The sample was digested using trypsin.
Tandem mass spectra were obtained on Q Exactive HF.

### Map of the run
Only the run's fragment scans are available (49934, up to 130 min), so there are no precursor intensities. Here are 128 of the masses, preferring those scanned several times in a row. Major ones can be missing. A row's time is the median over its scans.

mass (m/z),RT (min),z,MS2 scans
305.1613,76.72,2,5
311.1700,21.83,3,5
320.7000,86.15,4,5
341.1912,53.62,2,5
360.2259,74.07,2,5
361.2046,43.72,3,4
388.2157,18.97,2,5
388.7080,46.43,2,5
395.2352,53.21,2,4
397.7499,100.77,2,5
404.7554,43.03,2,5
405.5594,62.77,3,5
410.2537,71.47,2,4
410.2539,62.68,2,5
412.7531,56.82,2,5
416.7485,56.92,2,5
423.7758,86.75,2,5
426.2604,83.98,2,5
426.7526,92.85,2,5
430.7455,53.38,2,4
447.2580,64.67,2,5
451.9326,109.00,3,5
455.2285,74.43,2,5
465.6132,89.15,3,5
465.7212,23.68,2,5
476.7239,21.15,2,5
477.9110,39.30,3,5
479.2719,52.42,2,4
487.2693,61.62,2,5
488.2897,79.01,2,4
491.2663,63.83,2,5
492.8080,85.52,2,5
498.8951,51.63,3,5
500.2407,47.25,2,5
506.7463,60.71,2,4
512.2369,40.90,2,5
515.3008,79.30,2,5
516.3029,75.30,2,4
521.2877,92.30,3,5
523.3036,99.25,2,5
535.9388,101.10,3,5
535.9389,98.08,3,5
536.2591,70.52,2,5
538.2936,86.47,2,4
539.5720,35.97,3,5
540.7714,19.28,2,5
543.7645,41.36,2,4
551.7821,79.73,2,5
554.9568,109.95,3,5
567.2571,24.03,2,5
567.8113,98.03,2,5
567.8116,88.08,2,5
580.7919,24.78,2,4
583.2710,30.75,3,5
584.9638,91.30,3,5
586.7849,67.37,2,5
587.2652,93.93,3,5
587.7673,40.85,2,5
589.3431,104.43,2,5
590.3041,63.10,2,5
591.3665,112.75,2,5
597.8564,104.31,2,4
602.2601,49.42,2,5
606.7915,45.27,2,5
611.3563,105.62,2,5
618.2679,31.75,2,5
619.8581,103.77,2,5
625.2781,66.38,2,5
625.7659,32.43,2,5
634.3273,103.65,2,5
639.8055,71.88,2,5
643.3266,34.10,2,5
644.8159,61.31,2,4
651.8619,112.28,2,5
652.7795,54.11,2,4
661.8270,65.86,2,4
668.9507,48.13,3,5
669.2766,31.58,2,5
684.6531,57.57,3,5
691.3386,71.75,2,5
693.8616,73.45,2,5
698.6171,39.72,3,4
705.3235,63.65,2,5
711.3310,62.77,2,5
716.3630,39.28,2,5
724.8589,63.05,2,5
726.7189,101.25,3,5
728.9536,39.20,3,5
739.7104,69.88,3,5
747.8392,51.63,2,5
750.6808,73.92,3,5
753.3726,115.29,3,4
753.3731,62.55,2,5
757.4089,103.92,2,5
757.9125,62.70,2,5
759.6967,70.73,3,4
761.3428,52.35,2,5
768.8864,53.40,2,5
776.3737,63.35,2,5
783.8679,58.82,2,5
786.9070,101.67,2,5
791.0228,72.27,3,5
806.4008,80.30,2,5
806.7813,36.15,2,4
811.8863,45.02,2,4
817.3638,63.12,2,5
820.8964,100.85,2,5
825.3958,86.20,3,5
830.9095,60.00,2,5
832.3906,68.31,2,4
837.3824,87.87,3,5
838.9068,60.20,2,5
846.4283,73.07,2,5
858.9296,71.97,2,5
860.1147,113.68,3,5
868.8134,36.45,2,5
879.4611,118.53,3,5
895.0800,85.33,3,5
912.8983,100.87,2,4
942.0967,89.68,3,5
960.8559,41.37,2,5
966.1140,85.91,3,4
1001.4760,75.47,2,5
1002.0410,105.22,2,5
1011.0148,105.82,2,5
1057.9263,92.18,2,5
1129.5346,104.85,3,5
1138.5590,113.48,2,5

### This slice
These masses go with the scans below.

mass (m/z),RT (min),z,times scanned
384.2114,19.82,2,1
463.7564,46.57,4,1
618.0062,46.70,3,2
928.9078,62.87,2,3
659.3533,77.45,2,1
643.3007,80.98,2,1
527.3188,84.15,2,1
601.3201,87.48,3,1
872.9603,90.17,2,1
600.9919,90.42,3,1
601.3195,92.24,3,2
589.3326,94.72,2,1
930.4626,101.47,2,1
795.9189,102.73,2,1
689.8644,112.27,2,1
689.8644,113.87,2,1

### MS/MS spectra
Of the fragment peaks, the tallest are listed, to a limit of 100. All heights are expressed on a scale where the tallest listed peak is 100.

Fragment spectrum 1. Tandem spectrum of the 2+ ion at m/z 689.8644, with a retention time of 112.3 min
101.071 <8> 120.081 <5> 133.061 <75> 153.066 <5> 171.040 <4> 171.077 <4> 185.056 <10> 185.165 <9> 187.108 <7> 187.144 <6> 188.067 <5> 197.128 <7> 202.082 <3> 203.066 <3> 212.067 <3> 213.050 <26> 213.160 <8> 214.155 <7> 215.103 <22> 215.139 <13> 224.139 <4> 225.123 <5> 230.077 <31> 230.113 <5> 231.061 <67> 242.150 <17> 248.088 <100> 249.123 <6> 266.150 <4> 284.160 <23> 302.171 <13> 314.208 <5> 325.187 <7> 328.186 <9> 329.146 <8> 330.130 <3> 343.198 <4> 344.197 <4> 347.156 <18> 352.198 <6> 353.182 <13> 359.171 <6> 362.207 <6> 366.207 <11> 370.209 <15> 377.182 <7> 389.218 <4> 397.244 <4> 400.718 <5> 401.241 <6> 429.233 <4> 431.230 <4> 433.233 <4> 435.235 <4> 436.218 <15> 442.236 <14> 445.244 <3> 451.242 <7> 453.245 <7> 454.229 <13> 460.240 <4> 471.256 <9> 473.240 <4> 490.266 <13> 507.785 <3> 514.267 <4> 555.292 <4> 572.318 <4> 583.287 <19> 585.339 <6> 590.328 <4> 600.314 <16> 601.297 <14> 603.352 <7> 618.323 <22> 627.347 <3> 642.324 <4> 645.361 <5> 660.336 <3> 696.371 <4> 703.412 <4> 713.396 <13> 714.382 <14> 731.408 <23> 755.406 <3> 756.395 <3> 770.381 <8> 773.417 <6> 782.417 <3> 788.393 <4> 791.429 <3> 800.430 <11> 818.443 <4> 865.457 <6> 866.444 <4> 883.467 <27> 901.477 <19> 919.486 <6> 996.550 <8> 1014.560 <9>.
First choice: QLQTFLSTLVDN, very strong, 99%
Marked peaks: 101.071 -> a1, 120.081 -> immonium F, 133.061 -> y1, 185.165 -> int. LV-CO, 187.108 -> int. VD-CO, 187.144 -> int. TL-CO, 197.128 -> int. TL-H2O, 213.160 -> int. LV, 214.155 -> a2, 215.103 -> int. VD, 215.139 -> int. TL, 224.139 -> b2-H2O, 225.123 -> b2-NH3, 230.077 -> y2-H2O, 230.113 -> int. QT, 231.061 -> y2-NH3, 242.150 -> b2, 248.088 -> y2, 249.123 -> int. TF, 284.160 -> int. LST-H2O, 302.171 -> int. LST, 314.208 -> int. TLV, 325.187 -> int. LQT-H2O, 328.186 -> int. LVD, 329.146 -> y3-H2O, 330.130 -> y3-NH3, 343.198 -> int. LQT, 344.197 -> int. TFL-H2O, 347.156 -> y3, 352.198 -> b3-H2O, 353.182 -> b3-NH3, 359.171 -> int. QTF-H2O, 362.207 -> int. TFL, 370.209 -> b3, 377.182 -> int. QTF, 401.241 -> int. STLV, 429.233 -> int. TLVD, 453.245 -> b4-H2O, 454.229 -> b4-NH3, 460.240 -> y4, 471.256 -> b4, 490.266 -> int. LQTF, 590.328 -> a5, 600.314 -> b5-H2O, 601.297 -> b5-NH3, 618.323 -> b5, 703.412 -> a6, 713.396 -> b6-H2O, 714.382 -> b6-NH3, 731.408 -> b6, 800.430 -> b7-H2O, 818.443 -> b7, 901.477 -> b8-H2O, 919.486 -> b8, 1014.560 -> b9-H2O

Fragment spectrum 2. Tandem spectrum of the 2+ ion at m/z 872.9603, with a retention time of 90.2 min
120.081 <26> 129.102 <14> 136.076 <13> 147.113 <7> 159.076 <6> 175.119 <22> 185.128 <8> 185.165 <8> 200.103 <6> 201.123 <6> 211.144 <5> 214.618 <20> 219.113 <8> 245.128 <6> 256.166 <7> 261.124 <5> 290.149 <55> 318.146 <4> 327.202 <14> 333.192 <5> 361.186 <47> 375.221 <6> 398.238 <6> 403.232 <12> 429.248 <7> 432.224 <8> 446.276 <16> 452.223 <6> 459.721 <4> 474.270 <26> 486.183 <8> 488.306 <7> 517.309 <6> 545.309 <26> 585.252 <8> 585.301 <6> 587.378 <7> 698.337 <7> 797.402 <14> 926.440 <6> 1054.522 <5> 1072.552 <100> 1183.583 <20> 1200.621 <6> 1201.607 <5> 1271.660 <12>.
First choice: AAFALAQPEGSDVIVEK, very strong, 99%
Marked peaks: 120.081 -> immonium F, 129.102 -> y1-H2O, 147.113 -> y1, 185.128 -> int. AL, 200.103 -> int. AQ, 219.113 -> int. AF, 256.166 -> int. ALA, 290.149 -> b3, 333.192 -> a4, 361.186 -> b4, 375.221 -> y3, 403.232 -> int. AFAL, 446.276 -> a5, 474.270 -> b5, 486.183 -> int. PEGSD, 488.306 -> y4, 545.309 -> b6, 585.252 -> int. PEGSDV, 587.378 -> y5, 1072.552 -> y10, 1183.583 -> y11-NH3, 1200.621 -> y11, 1271.660 -> y12

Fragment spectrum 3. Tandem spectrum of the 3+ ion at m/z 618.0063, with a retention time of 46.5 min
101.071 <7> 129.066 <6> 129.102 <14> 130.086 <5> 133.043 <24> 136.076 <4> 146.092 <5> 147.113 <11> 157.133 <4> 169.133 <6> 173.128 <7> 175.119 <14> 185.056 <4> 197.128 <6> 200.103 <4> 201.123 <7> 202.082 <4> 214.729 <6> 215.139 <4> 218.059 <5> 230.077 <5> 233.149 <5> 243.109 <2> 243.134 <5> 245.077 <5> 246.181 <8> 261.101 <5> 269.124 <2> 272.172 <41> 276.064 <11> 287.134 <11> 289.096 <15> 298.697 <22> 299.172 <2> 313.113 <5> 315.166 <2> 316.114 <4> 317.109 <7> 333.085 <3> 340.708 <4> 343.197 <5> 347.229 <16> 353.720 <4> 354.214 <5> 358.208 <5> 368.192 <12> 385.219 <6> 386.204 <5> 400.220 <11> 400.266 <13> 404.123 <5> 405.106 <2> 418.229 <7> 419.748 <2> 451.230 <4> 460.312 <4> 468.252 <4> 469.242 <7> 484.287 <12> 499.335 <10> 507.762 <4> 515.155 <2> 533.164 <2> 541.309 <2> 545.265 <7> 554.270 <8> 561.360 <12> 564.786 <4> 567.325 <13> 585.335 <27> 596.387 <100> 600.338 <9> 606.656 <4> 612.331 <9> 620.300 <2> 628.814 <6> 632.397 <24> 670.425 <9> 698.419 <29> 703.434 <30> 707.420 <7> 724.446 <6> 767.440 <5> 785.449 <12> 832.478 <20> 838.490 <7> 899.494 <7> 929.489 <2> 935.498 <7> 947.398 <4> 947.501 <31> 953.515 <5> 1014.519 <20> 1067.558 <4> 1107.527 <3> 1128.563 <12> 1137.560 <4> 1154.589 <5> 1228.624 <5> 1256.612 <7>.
First choice: RVEVTISNDNQPVKPR, very strong, 99%
Marked peaks: 101.071 -> immonium Q, 169.133 -> int. PV-CO, 173.128 -> int. VT-CO, 175.119 -> y1, 197.128 -> int. PV, 201.123 -> int. VT, 202.082 -> int. SN, 215.139 -> int. TI, 230.077 -> int. ND, 243.109 -> int. NQ, 272.172 -> y2, 298.697 -> y5 2+, 315.166 -> int. ISN, 317.109 -> int. SND, 340.708 -> b6-H2O 2+, 354.214 -> y6-NH3 2+, 368.192 -> b3-NH3, 385.219 -> b3, 400.266 -> y3, 419.748 -> y7 2+, 468.252 -> y8-H2O 2+, 484.287 -> b4, 499.335 -> y4, 507.762 -> b9 2+, 564.786 -> b10 2+, 567.325 -> b5-H2O, 585.335 -> b5, 596.387 -> y5, 612.331 -> p-NH3 3+, 620.300 -> b11-NH3 2+, 628.814 -> b11 2+, 670.425 -> a6, 698.419 -> b6, 707.420 -> y6-NH3, 724.446 -> y6, 767.440 -> b7-H2O, 785.449 -> b7, 838.490 -> y7, 899.494 -> b8, 935.498 -> y8-H2O, 953.515 -> y8, 1014.519 -> b9, 1067.558 -> y9, 1128.563 -> b10, 1137.560 -> y10-NH3, 1154.589 -> y10, 1228.624 -> a11, 1256.612 -> b11

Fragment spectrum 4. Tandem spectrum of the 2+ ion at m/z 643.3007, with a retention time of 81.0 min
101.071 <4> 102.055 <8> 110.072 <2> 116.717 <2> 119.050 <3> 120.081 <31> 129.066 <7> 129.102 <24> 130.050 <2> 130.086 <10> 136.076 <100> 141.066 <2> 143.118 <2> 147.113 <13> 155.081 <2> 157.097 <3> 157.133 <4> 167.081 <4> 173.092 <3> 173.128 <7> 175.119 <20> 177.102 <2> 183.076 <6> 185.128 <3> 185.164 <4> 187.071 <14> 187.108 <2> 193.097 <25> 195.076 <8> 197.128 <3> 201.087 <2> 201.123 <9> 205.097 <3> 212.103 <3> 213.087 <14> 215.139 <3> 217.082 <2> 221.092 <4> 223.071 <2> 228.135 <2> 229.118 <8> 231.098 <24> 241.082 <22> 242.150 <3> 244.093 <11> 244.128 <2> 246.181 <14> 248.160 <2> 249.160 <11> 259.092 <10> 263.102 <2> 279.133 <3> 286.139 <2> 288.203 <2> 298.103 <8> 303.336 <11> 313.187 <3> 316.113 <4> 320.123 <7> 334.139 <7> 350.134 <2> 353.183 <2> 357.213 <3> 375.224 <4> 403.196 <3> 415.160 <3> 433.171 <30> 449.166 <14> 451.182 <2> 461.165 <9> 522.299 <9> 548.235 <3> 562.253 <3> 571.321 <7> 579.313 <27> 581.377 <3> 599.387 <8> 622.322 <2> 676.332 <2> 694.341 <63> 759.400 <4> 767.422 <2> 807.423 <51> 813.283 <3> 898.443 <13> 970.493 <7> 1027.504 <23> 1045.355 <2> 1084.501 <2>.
First choice: EEGYIDGFEVK, very strong, 99%
Marked peaks: 102.055 -> a1, 120.081 -> immonium F, 129.102 -> y1-H2O, 130.086 -> y1-NH3, 136.076 -> immonium Y, 147.113 -> y1, 177.102 -> int. GF-CO, 187.071 -> int. EG, 193.097 -> int. GY-CO, 201.123 -> int. ID-CO, 205.097 -> int. GF, 221.092 -> int. GY, 229.118 -> int. ID, 231.098 -> a2, 241.082 -> b2-H2O, 246.181 -> y2, 259.092 -> b2, 286.139 -> int. IDG, 298.103 -> b3-H2O, 316.113 -> b3, 320.123 -> int. DGF, 334.139 -> int. GFE, 350.134 -> int. EGY, 357.213 -> y3-H2O, 375.224 -> y3, 449.166 -> int. DGFE, 461.165 -> b4-H2O, 579.313 -> y5, 676.332 -> y6-H2O, 694.341 -> y6, 807.423 -> y7, 970.493 -> y8, 1027.504 -> y9

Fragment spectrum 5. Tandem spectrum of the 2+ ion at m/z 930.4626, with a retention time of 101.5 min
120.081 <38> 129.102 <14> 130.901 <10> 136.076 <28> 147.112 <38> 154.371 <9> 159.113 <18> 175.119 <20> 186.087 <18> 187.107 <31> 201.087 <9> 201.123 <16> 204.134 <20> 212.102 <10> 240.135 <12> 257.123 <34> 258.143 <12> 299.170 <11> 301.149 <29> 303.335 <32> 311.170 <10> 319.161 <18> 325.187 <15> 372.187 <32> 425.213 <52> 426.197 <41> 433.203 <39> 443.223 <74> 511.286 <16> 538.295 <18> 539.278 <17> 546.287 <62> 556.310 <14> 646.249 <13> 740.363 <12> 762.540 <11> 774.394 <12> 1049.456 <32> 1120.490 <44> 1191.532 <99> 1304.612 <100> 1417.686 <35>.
First choice: SVANAIIAAC(cam)DEVLNN(deam)GK, very strong, 98%
Marked peaks: 129.102 -> y1-H2O, 147.112 -> y1, 159.113 -> a2, 186.087 -> int. AN, 187.107 -> b2, 204.134 -> y2, 240.135 -> b3-H2O, 257.123 -> int. ANA, 258.143 -> b3, 299.170 -> int. NAI, 301.149 -> y3-H2O, 319.161 -> y3, 372.187 -> b4, 425.213 -> b5-H2O, 426.197 -> b5-NH3, 433.203 -> y4, 443.223 -> b5, 538.295 -> b6-H2O, 539.278 -> b6-NH3, 546.287 -> y5, 556.310 -> b6, 774.394 -> y7, 1049.456 -> y9, 1120.490 -> y10, 1191.532 -> y11, 1304.612 -> y12, 1417.686 -> y13

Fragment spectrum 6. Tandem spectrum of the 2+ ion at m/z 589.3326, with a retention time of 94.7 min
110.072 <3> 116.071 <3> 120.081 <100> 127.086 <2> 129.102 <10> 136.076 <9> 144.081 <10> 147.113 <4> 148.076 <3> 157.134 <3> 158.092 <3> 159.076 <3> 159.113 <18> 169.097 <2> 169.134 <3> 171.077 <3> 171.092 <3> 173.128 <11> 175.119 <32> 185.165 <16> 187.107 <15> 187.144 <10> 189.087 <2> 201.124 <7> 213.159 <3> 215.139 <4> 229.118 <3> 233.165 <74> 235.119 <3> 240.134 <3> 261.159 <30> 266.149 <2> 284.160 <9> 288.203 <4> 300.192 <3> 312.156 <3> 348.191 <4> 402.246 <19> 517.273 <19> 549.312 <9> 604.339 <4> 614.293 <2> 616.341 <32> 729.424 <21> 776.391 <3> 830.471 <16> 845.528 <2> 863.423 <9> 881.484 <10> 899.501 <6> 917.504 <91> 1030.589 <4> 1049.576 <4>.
First choice: no confident match

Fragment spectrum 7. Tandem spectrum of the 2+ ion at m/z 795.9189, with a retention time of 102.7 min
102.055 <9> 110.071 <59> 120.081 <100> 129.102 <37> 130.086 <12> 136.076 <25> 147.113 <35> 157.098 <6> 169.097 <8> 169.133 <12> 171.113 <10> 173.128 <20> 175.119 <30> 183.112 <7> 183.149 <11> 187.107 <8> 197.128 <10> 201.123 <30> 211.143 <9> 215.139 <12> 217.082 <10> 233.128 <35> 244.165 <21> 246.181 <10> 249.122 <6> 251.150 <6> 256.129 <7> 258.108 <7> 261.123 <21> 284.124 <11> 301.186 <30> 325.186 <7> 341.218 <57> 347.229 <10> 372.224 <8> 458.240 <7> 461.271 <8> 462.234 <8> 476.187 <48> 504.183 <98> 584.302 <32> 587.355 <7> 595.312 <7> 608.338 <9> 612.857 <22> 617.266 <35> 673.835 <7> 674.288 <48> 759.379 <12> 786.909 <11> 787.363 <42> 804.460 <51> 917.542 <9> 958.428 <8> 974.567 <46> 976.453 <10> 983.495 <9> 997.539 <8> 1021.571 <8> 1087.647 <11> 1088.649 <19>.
First choice: GGTEHLGLPVFNTVK and a sodium ion in place of a proton (+21.982 Da), position not fixed by the fragments, strong, 90%
Marked peaks: 110.071 -> immonium H, 120.081 -> immonium F, 129.102 -> y1-H2O, 130.086 -> y1-NH3, 147.113 -> y1, 169.133 -> int. PV-CO, 171.113 -> int. LG, 173.128 -> int. TV-CO, 183.112 -> int. TV-H2O, 183.149 -> int. LP-CO, 197.128 -> int. PV, 201.123 -> int. TV, 211.143 -> int. LP, 246.181 -> y2, 251.150 -> int. HL, 347.229 -> y3, 458.240 -> int. PVFN, 461.271 -> y4, 462.234 -> int. VFNT, 476.187 -> a5, 504.183 -> b5, 608.338 -> y5, 612.857 -> y11 2+, 617.266 -> b6, 674.288 -> b7, 759.379 -> a8, 786.909 -> p-H2O 2+, 787.363 -> b8, 804.460 -> y7, 917.542 -> y8, 974.567 -> y9, 983.495 -> b10, 1087.647 -> y10

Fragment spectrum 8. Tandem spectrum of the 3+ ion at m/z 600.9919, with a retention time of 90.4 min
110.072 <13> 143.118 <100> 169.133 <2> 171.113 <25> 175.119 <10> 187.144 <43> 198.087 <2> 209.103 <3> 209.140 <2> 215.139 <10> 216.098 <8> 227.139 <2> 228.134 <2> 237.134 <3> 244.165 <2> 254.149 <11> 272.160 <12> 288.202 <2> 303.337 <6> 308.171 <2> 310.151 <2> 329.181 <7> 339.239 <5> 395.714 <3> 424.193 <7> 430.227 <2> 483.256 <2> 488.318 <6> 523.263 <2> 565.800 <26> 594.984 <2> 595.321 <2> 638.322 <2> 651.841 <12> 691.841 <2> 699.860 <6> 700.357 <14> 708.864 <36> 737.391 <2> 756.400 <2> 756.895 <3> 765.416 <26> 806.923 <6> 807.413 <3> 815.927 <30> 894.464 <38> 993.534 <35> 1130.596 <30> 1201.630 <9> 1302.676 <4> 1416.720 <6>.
First choice: GITINTAHVEYNSLIR, very strong, 99%
Marked peaks: 110.072 -> immonium H, 143.118 -> a2, 171.113 -> b2, 175.119 -> y1, 187.144 -> int. IT-CO, 198.087 -> int. NT-H2O, 209.103 -> int. AH, 209.140 -> int. HV-CO, 215.139 -> int. IT, 216.098 -> int. NT, 228.134 -> int. IN, 237.134 -> int. HV, 244.165 -> a3, 254.149 -> b3-H2O, 272.160 -> b3, 288.202 -> y2, 308.171 -> int. AHV, 310.151 -> int. TAH, 329.181 -> int. TIN, 395.714 -> b8-H2O 2+, 424.193 -> int. NTAH, 430.227 -> int. TINT, 488.318 -> y4, 565.800 -> y9 2+, 594.984 -> p-H2O 3+, 595.321 -> p-NH3 3+, 651.841 -> y11 2+, 691.841 -> b13-H2O 2+, 699.860 -> y12-H2O 2+, 700.357 -> y12-NH3 2+, 708.864 -> y12 2+, 756.400 -> y13-H2O 2+, 756.895 -> y13-NH3 2+, 806.923 -> y14-H2O 2+, 807.413 -> y14-NH3 2+, 815.927 -> y14 2+, 894.464 -> y7, 993.534 -> y8, 1130.596 -> y9, 1201.630 -> y10, 1302.676 -> y11, 1416.720 -> y12

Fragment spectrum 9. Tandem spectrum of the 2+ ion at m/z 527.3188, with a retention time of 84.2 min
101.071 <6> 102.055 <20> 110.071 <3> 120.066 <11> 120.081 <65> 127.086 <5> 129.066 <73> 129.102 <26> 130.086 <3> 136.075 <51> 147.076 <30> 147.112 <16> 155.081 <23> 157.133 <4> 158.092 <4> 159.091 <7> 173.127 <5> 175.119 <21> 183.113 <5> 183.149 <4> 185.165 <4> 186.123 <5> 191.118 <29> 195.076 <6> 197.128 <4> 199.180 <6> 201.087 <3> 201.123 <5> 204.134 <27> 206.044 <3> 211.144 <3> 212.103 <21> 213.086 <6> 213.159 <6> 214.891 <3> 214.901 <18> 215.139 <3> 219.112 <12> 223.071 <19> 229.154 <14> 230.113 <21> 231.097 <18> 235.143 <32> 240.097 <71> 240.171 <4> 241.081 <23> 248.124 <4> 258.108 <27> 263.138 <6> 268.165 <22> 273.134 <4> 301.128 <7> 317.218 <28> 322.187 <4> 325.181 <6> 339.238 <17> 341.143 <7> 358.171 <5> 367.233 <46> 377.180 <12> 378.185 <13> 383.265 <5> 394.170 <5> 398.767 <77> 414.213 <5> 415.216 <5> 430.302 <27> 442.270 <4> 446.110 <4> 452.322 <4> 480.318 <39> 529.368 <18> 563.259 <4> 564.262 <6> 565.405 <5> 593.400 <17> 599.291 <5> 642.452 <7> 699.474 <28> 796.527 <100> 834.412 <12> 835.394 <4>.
First choice: EQPGLVILGK, very strong, 99%
Marked peaks: 101.071 -> immonium Q, 102.055 -> a1, 129.102 -> y1-H2O, 130.086 -> y1-NH3, 147.112 -> y1, 186.123 -> y2-H2O, 204.134 -> y2, 230.113 -> a2, 240.097 -> b2-H2O, 241.081 -> b2-NH3, 258.108 -> b2, 268.165 -> int. PGL, 317.218 -> y3, 367.233 -> int. PGLV, 383.265 -> int. GLVI, 394.170 -> b4-H2O, 398.767 -> y8 2+, 430.302 -> y4, 480.318 -> int. PGLVI, 529.368 -> y5, 593.400 -> int. PGLVIL, 642.452 -> y6, 699.474 -> y7, 796.527 -> y8

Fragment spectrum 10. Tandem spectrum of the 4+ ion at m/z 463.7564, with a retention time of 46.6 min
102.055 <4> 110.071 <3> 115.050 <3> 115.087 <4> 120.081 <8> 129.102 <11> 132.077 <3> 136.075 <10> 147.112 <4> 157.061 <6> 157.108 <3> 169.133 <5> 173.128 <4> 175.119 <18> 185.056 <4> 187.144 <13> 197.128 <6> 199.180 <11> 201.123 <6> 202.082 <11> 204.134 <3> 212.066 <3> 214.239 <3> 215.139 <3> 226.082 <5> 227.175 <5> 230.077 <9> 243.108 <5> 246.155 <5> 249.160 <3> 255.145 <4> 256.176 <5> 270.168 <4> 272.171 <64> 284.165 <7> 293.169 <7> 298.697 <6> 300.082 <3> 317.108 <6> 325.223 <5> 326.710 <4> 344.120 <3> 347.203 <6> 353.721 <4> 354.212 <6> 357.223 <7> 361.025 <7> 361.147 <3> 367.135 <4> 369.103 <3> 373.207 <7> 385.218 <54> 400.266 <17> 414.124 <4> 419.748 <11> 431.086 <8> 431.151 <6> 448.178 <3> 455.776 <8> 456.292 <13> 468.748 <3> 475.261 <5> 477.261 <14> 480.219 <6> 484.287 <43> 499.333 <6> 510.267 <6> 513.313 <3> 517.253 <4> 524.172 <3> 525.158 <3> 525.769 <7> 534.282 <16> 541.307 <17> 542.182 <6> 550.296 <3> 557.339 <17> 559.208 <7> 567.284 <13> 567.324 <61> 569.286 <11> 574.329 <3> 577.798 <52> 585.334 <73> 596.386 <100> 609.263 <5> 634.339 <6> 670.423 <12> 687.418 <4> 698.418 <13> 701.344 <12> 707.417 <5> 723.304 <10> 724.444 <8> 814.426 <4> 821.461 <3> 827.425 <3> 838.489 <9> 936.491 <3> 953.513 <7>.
Same neutral mass as scan 3, in a different charge state and at about the same time. Shared peaks include scan 3's y3, y4, y5, y5 2+, y6, y7, y7 2+ and y8.
First choice: RVEVTISNDNQPVKPR, very strong, 99%
Marked peaks: 102.055 -> immonium E, 120.081 -> b2-NH3 2+, 157.108 -> y1-H2O, 169.133 -> int. PV-CO, 173.128 -> int. VT-CO, 175.119 -> y1, 187.144 -> int. TI-CO, 197.128 -> int. PV, 201.123 -> int. VT, 202.082 -> int. SN, 215.139 -> int. TI, 230.077 -> int. ND, 243.108 -> int. NQ, 255.145 -> y2-NH3, 256.176 -> b2, 272.171 -> y2, 284.165 -> b5-H2O 2+, 293.169 -> b5 2+, 298.697 -> y5 2+, 317.108 -> int. SND, 325.223 -> int. PVK, 344.120 -> int. NDN, 354.212 -> y6-NH3 2+, 357.223 -> a3, 385.218 -> b3, 400.266 -> y3, 419.748 -> y7 2+, 431.151 -> int. SNDN, 456.292 -> a4, 468.748 -> y8-NH3 2+, 477.261 -> y8 2+, 484.287 -> b4, 499.333 -> y4, 525.769 -> y9-NH3 2+, 534.282 -> y9 2+, 557.339 -> a5, 567.324 -> b5-H2O, 569.286 -> y10-NH3 2+, 577.798 -> y10 2+, 585.334 -> b5, 596.386 -> y5, 634.339 -> y11 2+, 670.423 -> a6, 698.418 -> b6, 707.417 -> y6-NH3, 724.444 -> y6, 821.461 -> y7-NH3, 838.489 -> y7, 936.491 -> y8-NH3, 953.513 -> y8

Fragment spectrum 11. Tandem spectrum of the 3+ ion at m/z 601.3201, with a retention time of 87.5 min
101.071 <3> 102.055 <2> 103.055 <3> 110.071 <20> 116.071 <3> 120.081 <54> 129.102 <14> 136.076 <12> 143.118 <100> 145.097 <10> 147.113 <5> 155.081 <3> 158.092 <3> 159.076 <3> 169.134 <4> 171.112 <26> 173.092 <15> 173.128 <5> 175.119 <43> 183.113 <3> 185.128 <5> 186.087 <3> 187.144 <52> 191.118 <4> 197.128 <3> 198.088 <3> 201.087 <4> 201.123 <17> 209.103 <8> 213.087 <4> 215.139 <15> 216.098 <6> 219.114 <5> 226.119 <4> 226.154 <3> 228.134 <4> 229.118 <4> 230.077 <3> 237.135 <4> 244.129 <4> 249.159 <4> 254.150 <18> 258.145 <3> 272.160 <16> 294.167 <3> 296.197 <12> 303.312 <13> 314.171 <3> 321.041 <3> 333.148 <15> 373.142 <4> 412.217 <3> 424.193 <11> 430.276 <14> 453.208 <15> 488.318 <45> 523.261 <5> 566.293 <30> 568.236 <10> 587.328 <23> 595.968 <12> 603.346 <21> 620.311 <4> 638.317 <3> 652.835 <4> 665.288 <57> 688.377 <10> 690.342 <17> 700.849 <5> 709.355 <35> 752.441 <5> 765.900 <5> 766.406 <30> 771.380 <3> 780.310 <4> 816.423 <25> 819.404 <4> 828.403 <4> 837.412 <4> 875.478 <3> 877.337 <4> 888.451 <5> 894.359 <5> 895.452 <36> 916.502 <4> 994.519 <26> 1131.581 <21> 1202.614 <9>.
Relative to scan 8, the neutral mass is about 0.98 Da heavier. Shared peaks include that scan's b2, b3, y1 and y4. Shifted by that mass, divided by the ion's charge: scan 8's y7 to 895.452, y8 to 994.519, y9 to 1131.581, y9 2+ to 566.293, y10 to 1202.614.
First choice: GITINTAHVEYN(deam)SLIR, very strong, 99%
Marked peaks: 102.055 -> immonium E, 110.071 -> immonium H, 136.076 -> immonium Y, 143.118 -> a2, 145.097 -> int. TA-CO, 155.081 -> int. TA-H2O, 158.092 -> y1-NH3, 171.112 -> b2, 173.092 -> int. TA, 173.128 -> int. SL-CO, 175.119 -> y1, 183.113 -> int. SL-H2O, 187.144 -> int. IT-CO, 197.128 -> int. IT-H2O, 198.088 -> int. NT-H2O, 201.123 -> int. SL, 209.103 -> int. AH, 215.139 -> int. IT, 216.098 -> int. NT, 228.134 -> int. IN, 229.118 -> int. VE, 237.135 -> int. HV, 254.150 -> b3-H2O, 272.160 -> b3, 424.193 -> int. NTAH, 488.318 -> y4, 566.293 -> y9 2+, 603.346 -> y5, 700.849 -> y12-NH3 2+, 709.355 -> y12 2+, 765.900 -> y13 2+, 766.406 -> y6, 816.423 -> y14 2+, 895.452 -> y7, 994.519 -> y8, 1131.581 -> y9, 1202.614 -> y10

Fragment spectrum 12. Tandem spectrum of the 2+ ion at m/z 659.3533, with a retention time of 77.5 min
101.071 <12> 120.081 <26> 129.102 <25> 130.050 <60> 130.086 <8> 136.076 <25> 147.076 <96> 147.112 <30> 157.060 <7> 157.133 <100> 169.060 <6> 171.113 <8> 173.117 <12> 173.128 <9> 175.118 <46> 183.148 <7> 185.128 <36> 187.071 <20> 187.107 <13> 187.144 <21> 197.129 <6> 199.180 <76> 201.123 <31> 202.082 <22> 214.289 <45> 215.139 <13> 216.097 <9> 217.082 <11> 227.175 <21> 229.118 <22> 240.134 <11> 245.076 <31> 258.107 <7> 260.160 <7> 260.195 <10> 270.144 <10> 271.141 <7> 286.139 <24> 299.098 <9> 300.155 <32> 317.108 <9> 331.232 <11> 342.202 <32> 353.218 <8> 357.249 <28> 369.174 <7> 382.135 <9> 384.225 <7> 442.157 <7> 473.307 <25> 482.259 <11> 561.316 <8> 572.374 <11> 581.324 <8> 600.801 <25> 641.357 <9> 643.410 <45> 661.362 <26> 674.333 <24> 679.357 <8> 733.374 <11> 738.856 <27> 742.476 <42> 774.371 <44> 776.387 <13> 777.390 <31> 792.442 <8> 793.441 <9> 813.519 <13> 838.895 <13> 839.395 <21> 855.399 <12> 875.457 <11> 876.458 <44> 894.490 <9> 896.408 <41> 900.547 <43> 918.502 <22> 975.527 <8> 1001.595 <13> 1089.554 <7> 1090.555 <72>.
First choice: GGSDTSAVAVAAALK, very strong, 99%
Marked peaks: 129.102 -> y1-H2O, 130.086 -> y1-NH3, 147.112 -> y1, 202.082 -> b3, 260.195 -> y2, 299.098 -> b4-H2O, 317.108 -> b4, 331.232 -> y3, 473.307 -> y5, 572.374 -> y6, 643.410 -> y7, 742.476 -> y8, 813.519 -> y9, 900.547 -> y10, 1001.595 -> y11

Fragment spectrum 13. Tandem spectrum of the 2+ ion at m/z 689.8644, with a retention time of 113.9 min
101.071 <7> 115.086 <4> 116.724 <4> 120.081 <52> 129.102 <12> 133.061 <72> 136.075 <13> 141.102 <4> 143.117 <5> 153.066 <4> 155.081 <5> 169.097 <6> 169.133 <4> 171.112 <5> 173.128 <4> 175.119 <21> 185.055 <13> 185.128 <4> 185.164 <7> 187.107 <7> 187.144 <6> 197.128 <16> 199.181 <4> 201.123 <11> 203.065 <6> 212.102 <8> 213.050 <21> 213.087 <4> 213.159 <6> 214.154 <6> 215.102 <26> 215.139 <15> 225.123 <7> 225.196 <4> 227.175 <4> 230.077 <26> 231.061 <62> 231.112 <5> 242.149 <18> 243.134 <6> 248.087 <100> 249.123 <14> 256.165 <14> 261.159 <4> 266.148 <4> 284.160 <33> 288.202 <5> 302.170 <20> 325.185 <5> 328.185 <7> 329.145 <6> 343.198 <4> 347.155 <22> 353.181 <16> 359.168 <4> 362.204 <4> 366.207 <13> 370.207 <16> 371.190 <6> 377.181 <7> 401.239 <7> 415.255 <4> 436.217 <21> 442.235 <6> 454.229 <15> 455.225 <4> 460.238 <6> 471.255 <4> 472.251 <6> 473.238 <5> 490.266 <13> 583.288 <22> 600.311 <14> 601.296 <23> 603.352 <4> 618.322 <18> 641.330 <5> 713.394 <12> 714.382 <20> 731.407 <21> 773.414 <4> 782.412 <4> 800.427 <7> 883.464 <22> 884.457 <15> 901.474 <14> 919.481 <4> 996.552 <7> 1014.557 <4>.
The same precursor as scan 1, but 2 min later. Recurring here: that scan's b4, b5, b6, b8, y1, y2, y3 and y4.
First choice: QLQTFLSTLVDN, very strong, 99%
Marked peaks: 101.071 -> a1, 120.081 -> immonium F, 133.061 -> y1, 173.128 -> int. LS-CO, 185.164 -> int. LV-CO, 187.107 -> int. VD-CO, 187.144 -> int. TL-CO, 197.128 -> int. TL-H2O, 201.123 -> int. LS, 213.159 -> int. LV, 214.154 -> a2, 215.102 -> int. VD, 215.139 -> int. TL, 225.123 -> b2-NH3, 230.077 -> y2-H2O, 231.061 -> y2-NH3, 231.112 -> int. TF-H2O, 242.149 -> b2, 248.087 -> y2, 249.123 -> int. TF, 261.159 -> int. FL, 284.160 -> int. LST-H2O, 302.170 -> int. LST, 325.185 -> int. LQT-H2O, 328.185 -> int. LVD, 329.145 -> y3-H2O, 343.198 -> int. LQT, 347.155 -> y3, 353.181 -> b3-NH3, 359.168 -> int. QTF-H2O, 362.204 -> int. TFL, 370.207 -> b3, 377.181 -> int. QTF, 401.239 -> int. STLV, 415.255 -> int. LSTL, 454.229 -> b4-NH3, 460.238 -> y4, 471.255 -> b4, 490.266 -> int. LQTF, 600.311 -> b5-H2O, 601.296 -> b5-NH3, 618.322 -> b5, 713.394 -> b6-H2O, 714.382 -> b6-NH3, 731.407 -> b6, 800.427 -> b7-H2O, 901.474 -> b8-H2O, 919.481 -> b8, 1014.557 -> b9-H2O

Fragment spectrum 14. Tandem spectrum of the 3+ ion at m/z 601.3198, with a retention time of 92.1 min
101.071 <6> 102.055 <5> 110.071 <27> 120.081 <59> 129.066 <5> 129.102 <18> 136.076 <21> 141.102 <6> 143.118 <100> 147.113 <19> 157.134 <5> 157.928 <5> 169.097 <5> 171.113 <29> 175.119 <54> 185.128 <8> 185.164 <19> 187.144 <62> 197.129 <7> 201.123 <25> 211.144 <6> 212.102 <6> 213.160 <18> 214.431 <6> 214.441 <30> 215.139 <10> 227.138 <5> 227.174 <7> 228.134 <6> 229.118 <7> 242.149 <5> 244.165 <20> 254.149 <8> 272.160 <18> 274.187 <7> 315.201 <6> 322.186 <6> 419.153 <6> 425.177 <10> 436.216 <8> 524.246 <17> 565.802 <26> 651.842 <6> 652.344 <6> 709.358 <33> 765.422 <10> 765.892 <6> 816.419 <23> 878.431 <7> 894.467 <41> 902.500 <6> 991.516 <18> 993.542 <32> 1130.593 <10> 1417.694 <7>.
Same precursor as scan 11, but 5 min later. A modification may sit on another residue here, which would move the fragments between the two sites. The peaks in common include scan 11's b2, b3, y1, y12 2+, y13 2+ and y14 2+.
First choice: GITIN(deam)TAHVEYNSLIR, very strong, 98%
Marked peaks: 102.055 -> immonium E, 110.071 -> immonium H, 136.076 -> immonium Y, 143.118 -> a2, 171.113 -> b2, 175.119 -> y1, 187.144 -> int. IT-CO, 197.129 -> int. IT-H2O, 201.123 -> int. SL, 215.139 -> int. IT, 227.174 -> int. LI, 229.118 -> int. IN(deam), 244.165 -> a3, 254.149 -> b3-H2O, 272.160 -> b3, 425.177 -> int. N(deam)TAH, 565.802 -> y9 2+, 651.842 -> y11 2+, 652.344 -> y11 2+ 13C, 709.358 -> y12 2+, 765.422 -> y6, 765.892 -> y13 2+, 816.419 -> y14 2+, 894.467 -> y7, 993.542 -> y8, 1130.593 -> y9, 1417.694 -> y12

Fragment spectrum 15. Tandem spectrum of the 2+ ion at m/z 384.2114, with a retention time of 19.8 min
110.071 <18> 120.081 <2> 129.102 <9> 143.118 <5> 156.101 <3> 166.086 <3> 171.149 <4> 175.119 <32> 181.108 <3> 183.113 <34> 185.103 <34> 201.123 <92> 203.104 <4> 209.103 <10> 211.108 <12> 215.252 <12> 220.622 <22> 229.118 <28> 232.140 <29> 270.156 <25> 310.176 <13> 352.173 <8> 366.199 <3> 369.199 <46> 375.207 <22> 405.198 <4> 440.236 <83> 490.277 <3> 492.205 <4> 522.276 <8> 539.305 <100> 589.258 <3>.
First choice: unknown

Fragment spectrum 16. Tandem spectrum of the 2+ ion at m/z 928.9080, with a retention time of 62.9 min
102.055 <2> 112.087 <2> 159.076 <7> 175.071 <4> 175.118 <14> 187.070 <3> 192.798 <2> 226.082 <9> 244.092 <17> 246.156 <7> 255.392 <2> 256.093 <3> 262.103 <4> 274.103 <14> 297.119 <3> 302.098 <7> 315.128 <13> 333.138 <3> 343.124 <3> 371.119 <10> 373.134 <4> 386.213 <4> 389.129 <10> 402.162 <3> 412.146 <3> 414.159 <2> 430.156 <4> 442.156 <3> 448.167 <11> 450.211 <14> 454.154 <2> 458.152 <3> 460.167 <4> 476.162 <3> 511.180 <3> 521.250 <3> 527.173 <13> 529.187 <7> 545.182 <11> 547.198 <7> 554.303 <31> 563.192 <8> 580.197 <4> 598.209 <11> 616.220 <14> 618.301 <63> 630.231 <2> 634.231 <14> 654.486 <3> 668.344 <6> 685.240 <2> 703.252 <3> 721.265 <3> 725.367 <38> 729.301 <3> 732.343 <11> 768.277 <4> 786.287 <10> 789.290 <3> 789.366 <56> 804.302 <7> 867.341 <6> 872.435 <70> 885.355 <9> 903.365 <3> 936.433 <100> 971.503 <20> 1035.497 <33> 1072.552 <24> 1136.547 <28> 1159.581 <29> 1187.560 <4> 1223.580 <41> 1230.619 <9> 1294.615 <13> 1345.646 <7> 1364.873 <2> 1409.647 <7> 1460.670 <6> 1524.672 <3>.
First choice: SSSADDASTVYGNPAGMAR, very strong, 99%
Marked peaks: 112.087 -> immonium R-NH3, 159.076 -> int. SA, 175.071 -> b2, 175.118 -> y1, 187.070 -> int. AD, 244.092 -> b3-H2O, 246.156 -> y2, 256.093 -> int. SAD-H2O, 262.103 -> b3, 274.103 -> int. SAD, 302.098 -> int. ADD, 315.128 -> b4-H2O, 333.138 -> b4, 373.134 -> int. ADDA, 389.129 -> int. SADD, 430.156 -> b5-H2O, 448.167 -> b5, 545.182 -> b6-H2O, 563.192 -> b6, 616.220 -> b7-H2O, 634.231 -> b7, 703.252 -> b8-H2O, 721.265 -> b8, 804.302 -> b9-H2O, 903.365 -> b10-H2O, 936.433 -> y9, 1035.497 -> y10, 1136.547 -> y11, 1223.580 -> y12, 1294.615 -> y13, 1409.647 -> y14, 1524.672 -> y15

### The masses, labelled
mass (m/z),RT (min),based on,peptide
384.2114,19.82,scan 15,no label
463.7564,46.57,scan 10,RVEVTISNDNQPVKPR
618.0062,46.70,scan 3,RVEVTISNDNQPVKPR
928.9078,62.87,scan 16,SSSADDASTVYGNPAGMAR
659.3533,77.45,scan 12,GGSDTSAVAVAAALK
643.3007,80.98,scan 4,EEGYIDGFEVK
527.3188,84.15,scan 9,EQPGLVILGK
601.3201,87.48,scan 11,GITINTAHVEYN(deam)SLIR
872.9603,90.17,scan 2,AAFALAQPEGSDVIVEK
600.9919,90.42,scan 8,GITINTAHVEYNSLIR
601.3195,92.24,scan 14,GITIN(deam)TAHVEYNSLIR
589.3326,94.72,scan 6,no label
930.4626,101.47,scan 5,SVANAIIAAC(cam)DEVLNN(deam)GK
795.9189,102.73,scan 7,"GGTEHLGLPVFNTVK plus a sodium ion in place of a proton (+21.982 Da), site not determined"
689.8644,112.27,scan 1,QLQTFLSTLVDN
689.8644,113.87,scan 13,QLQTFLSTLVDN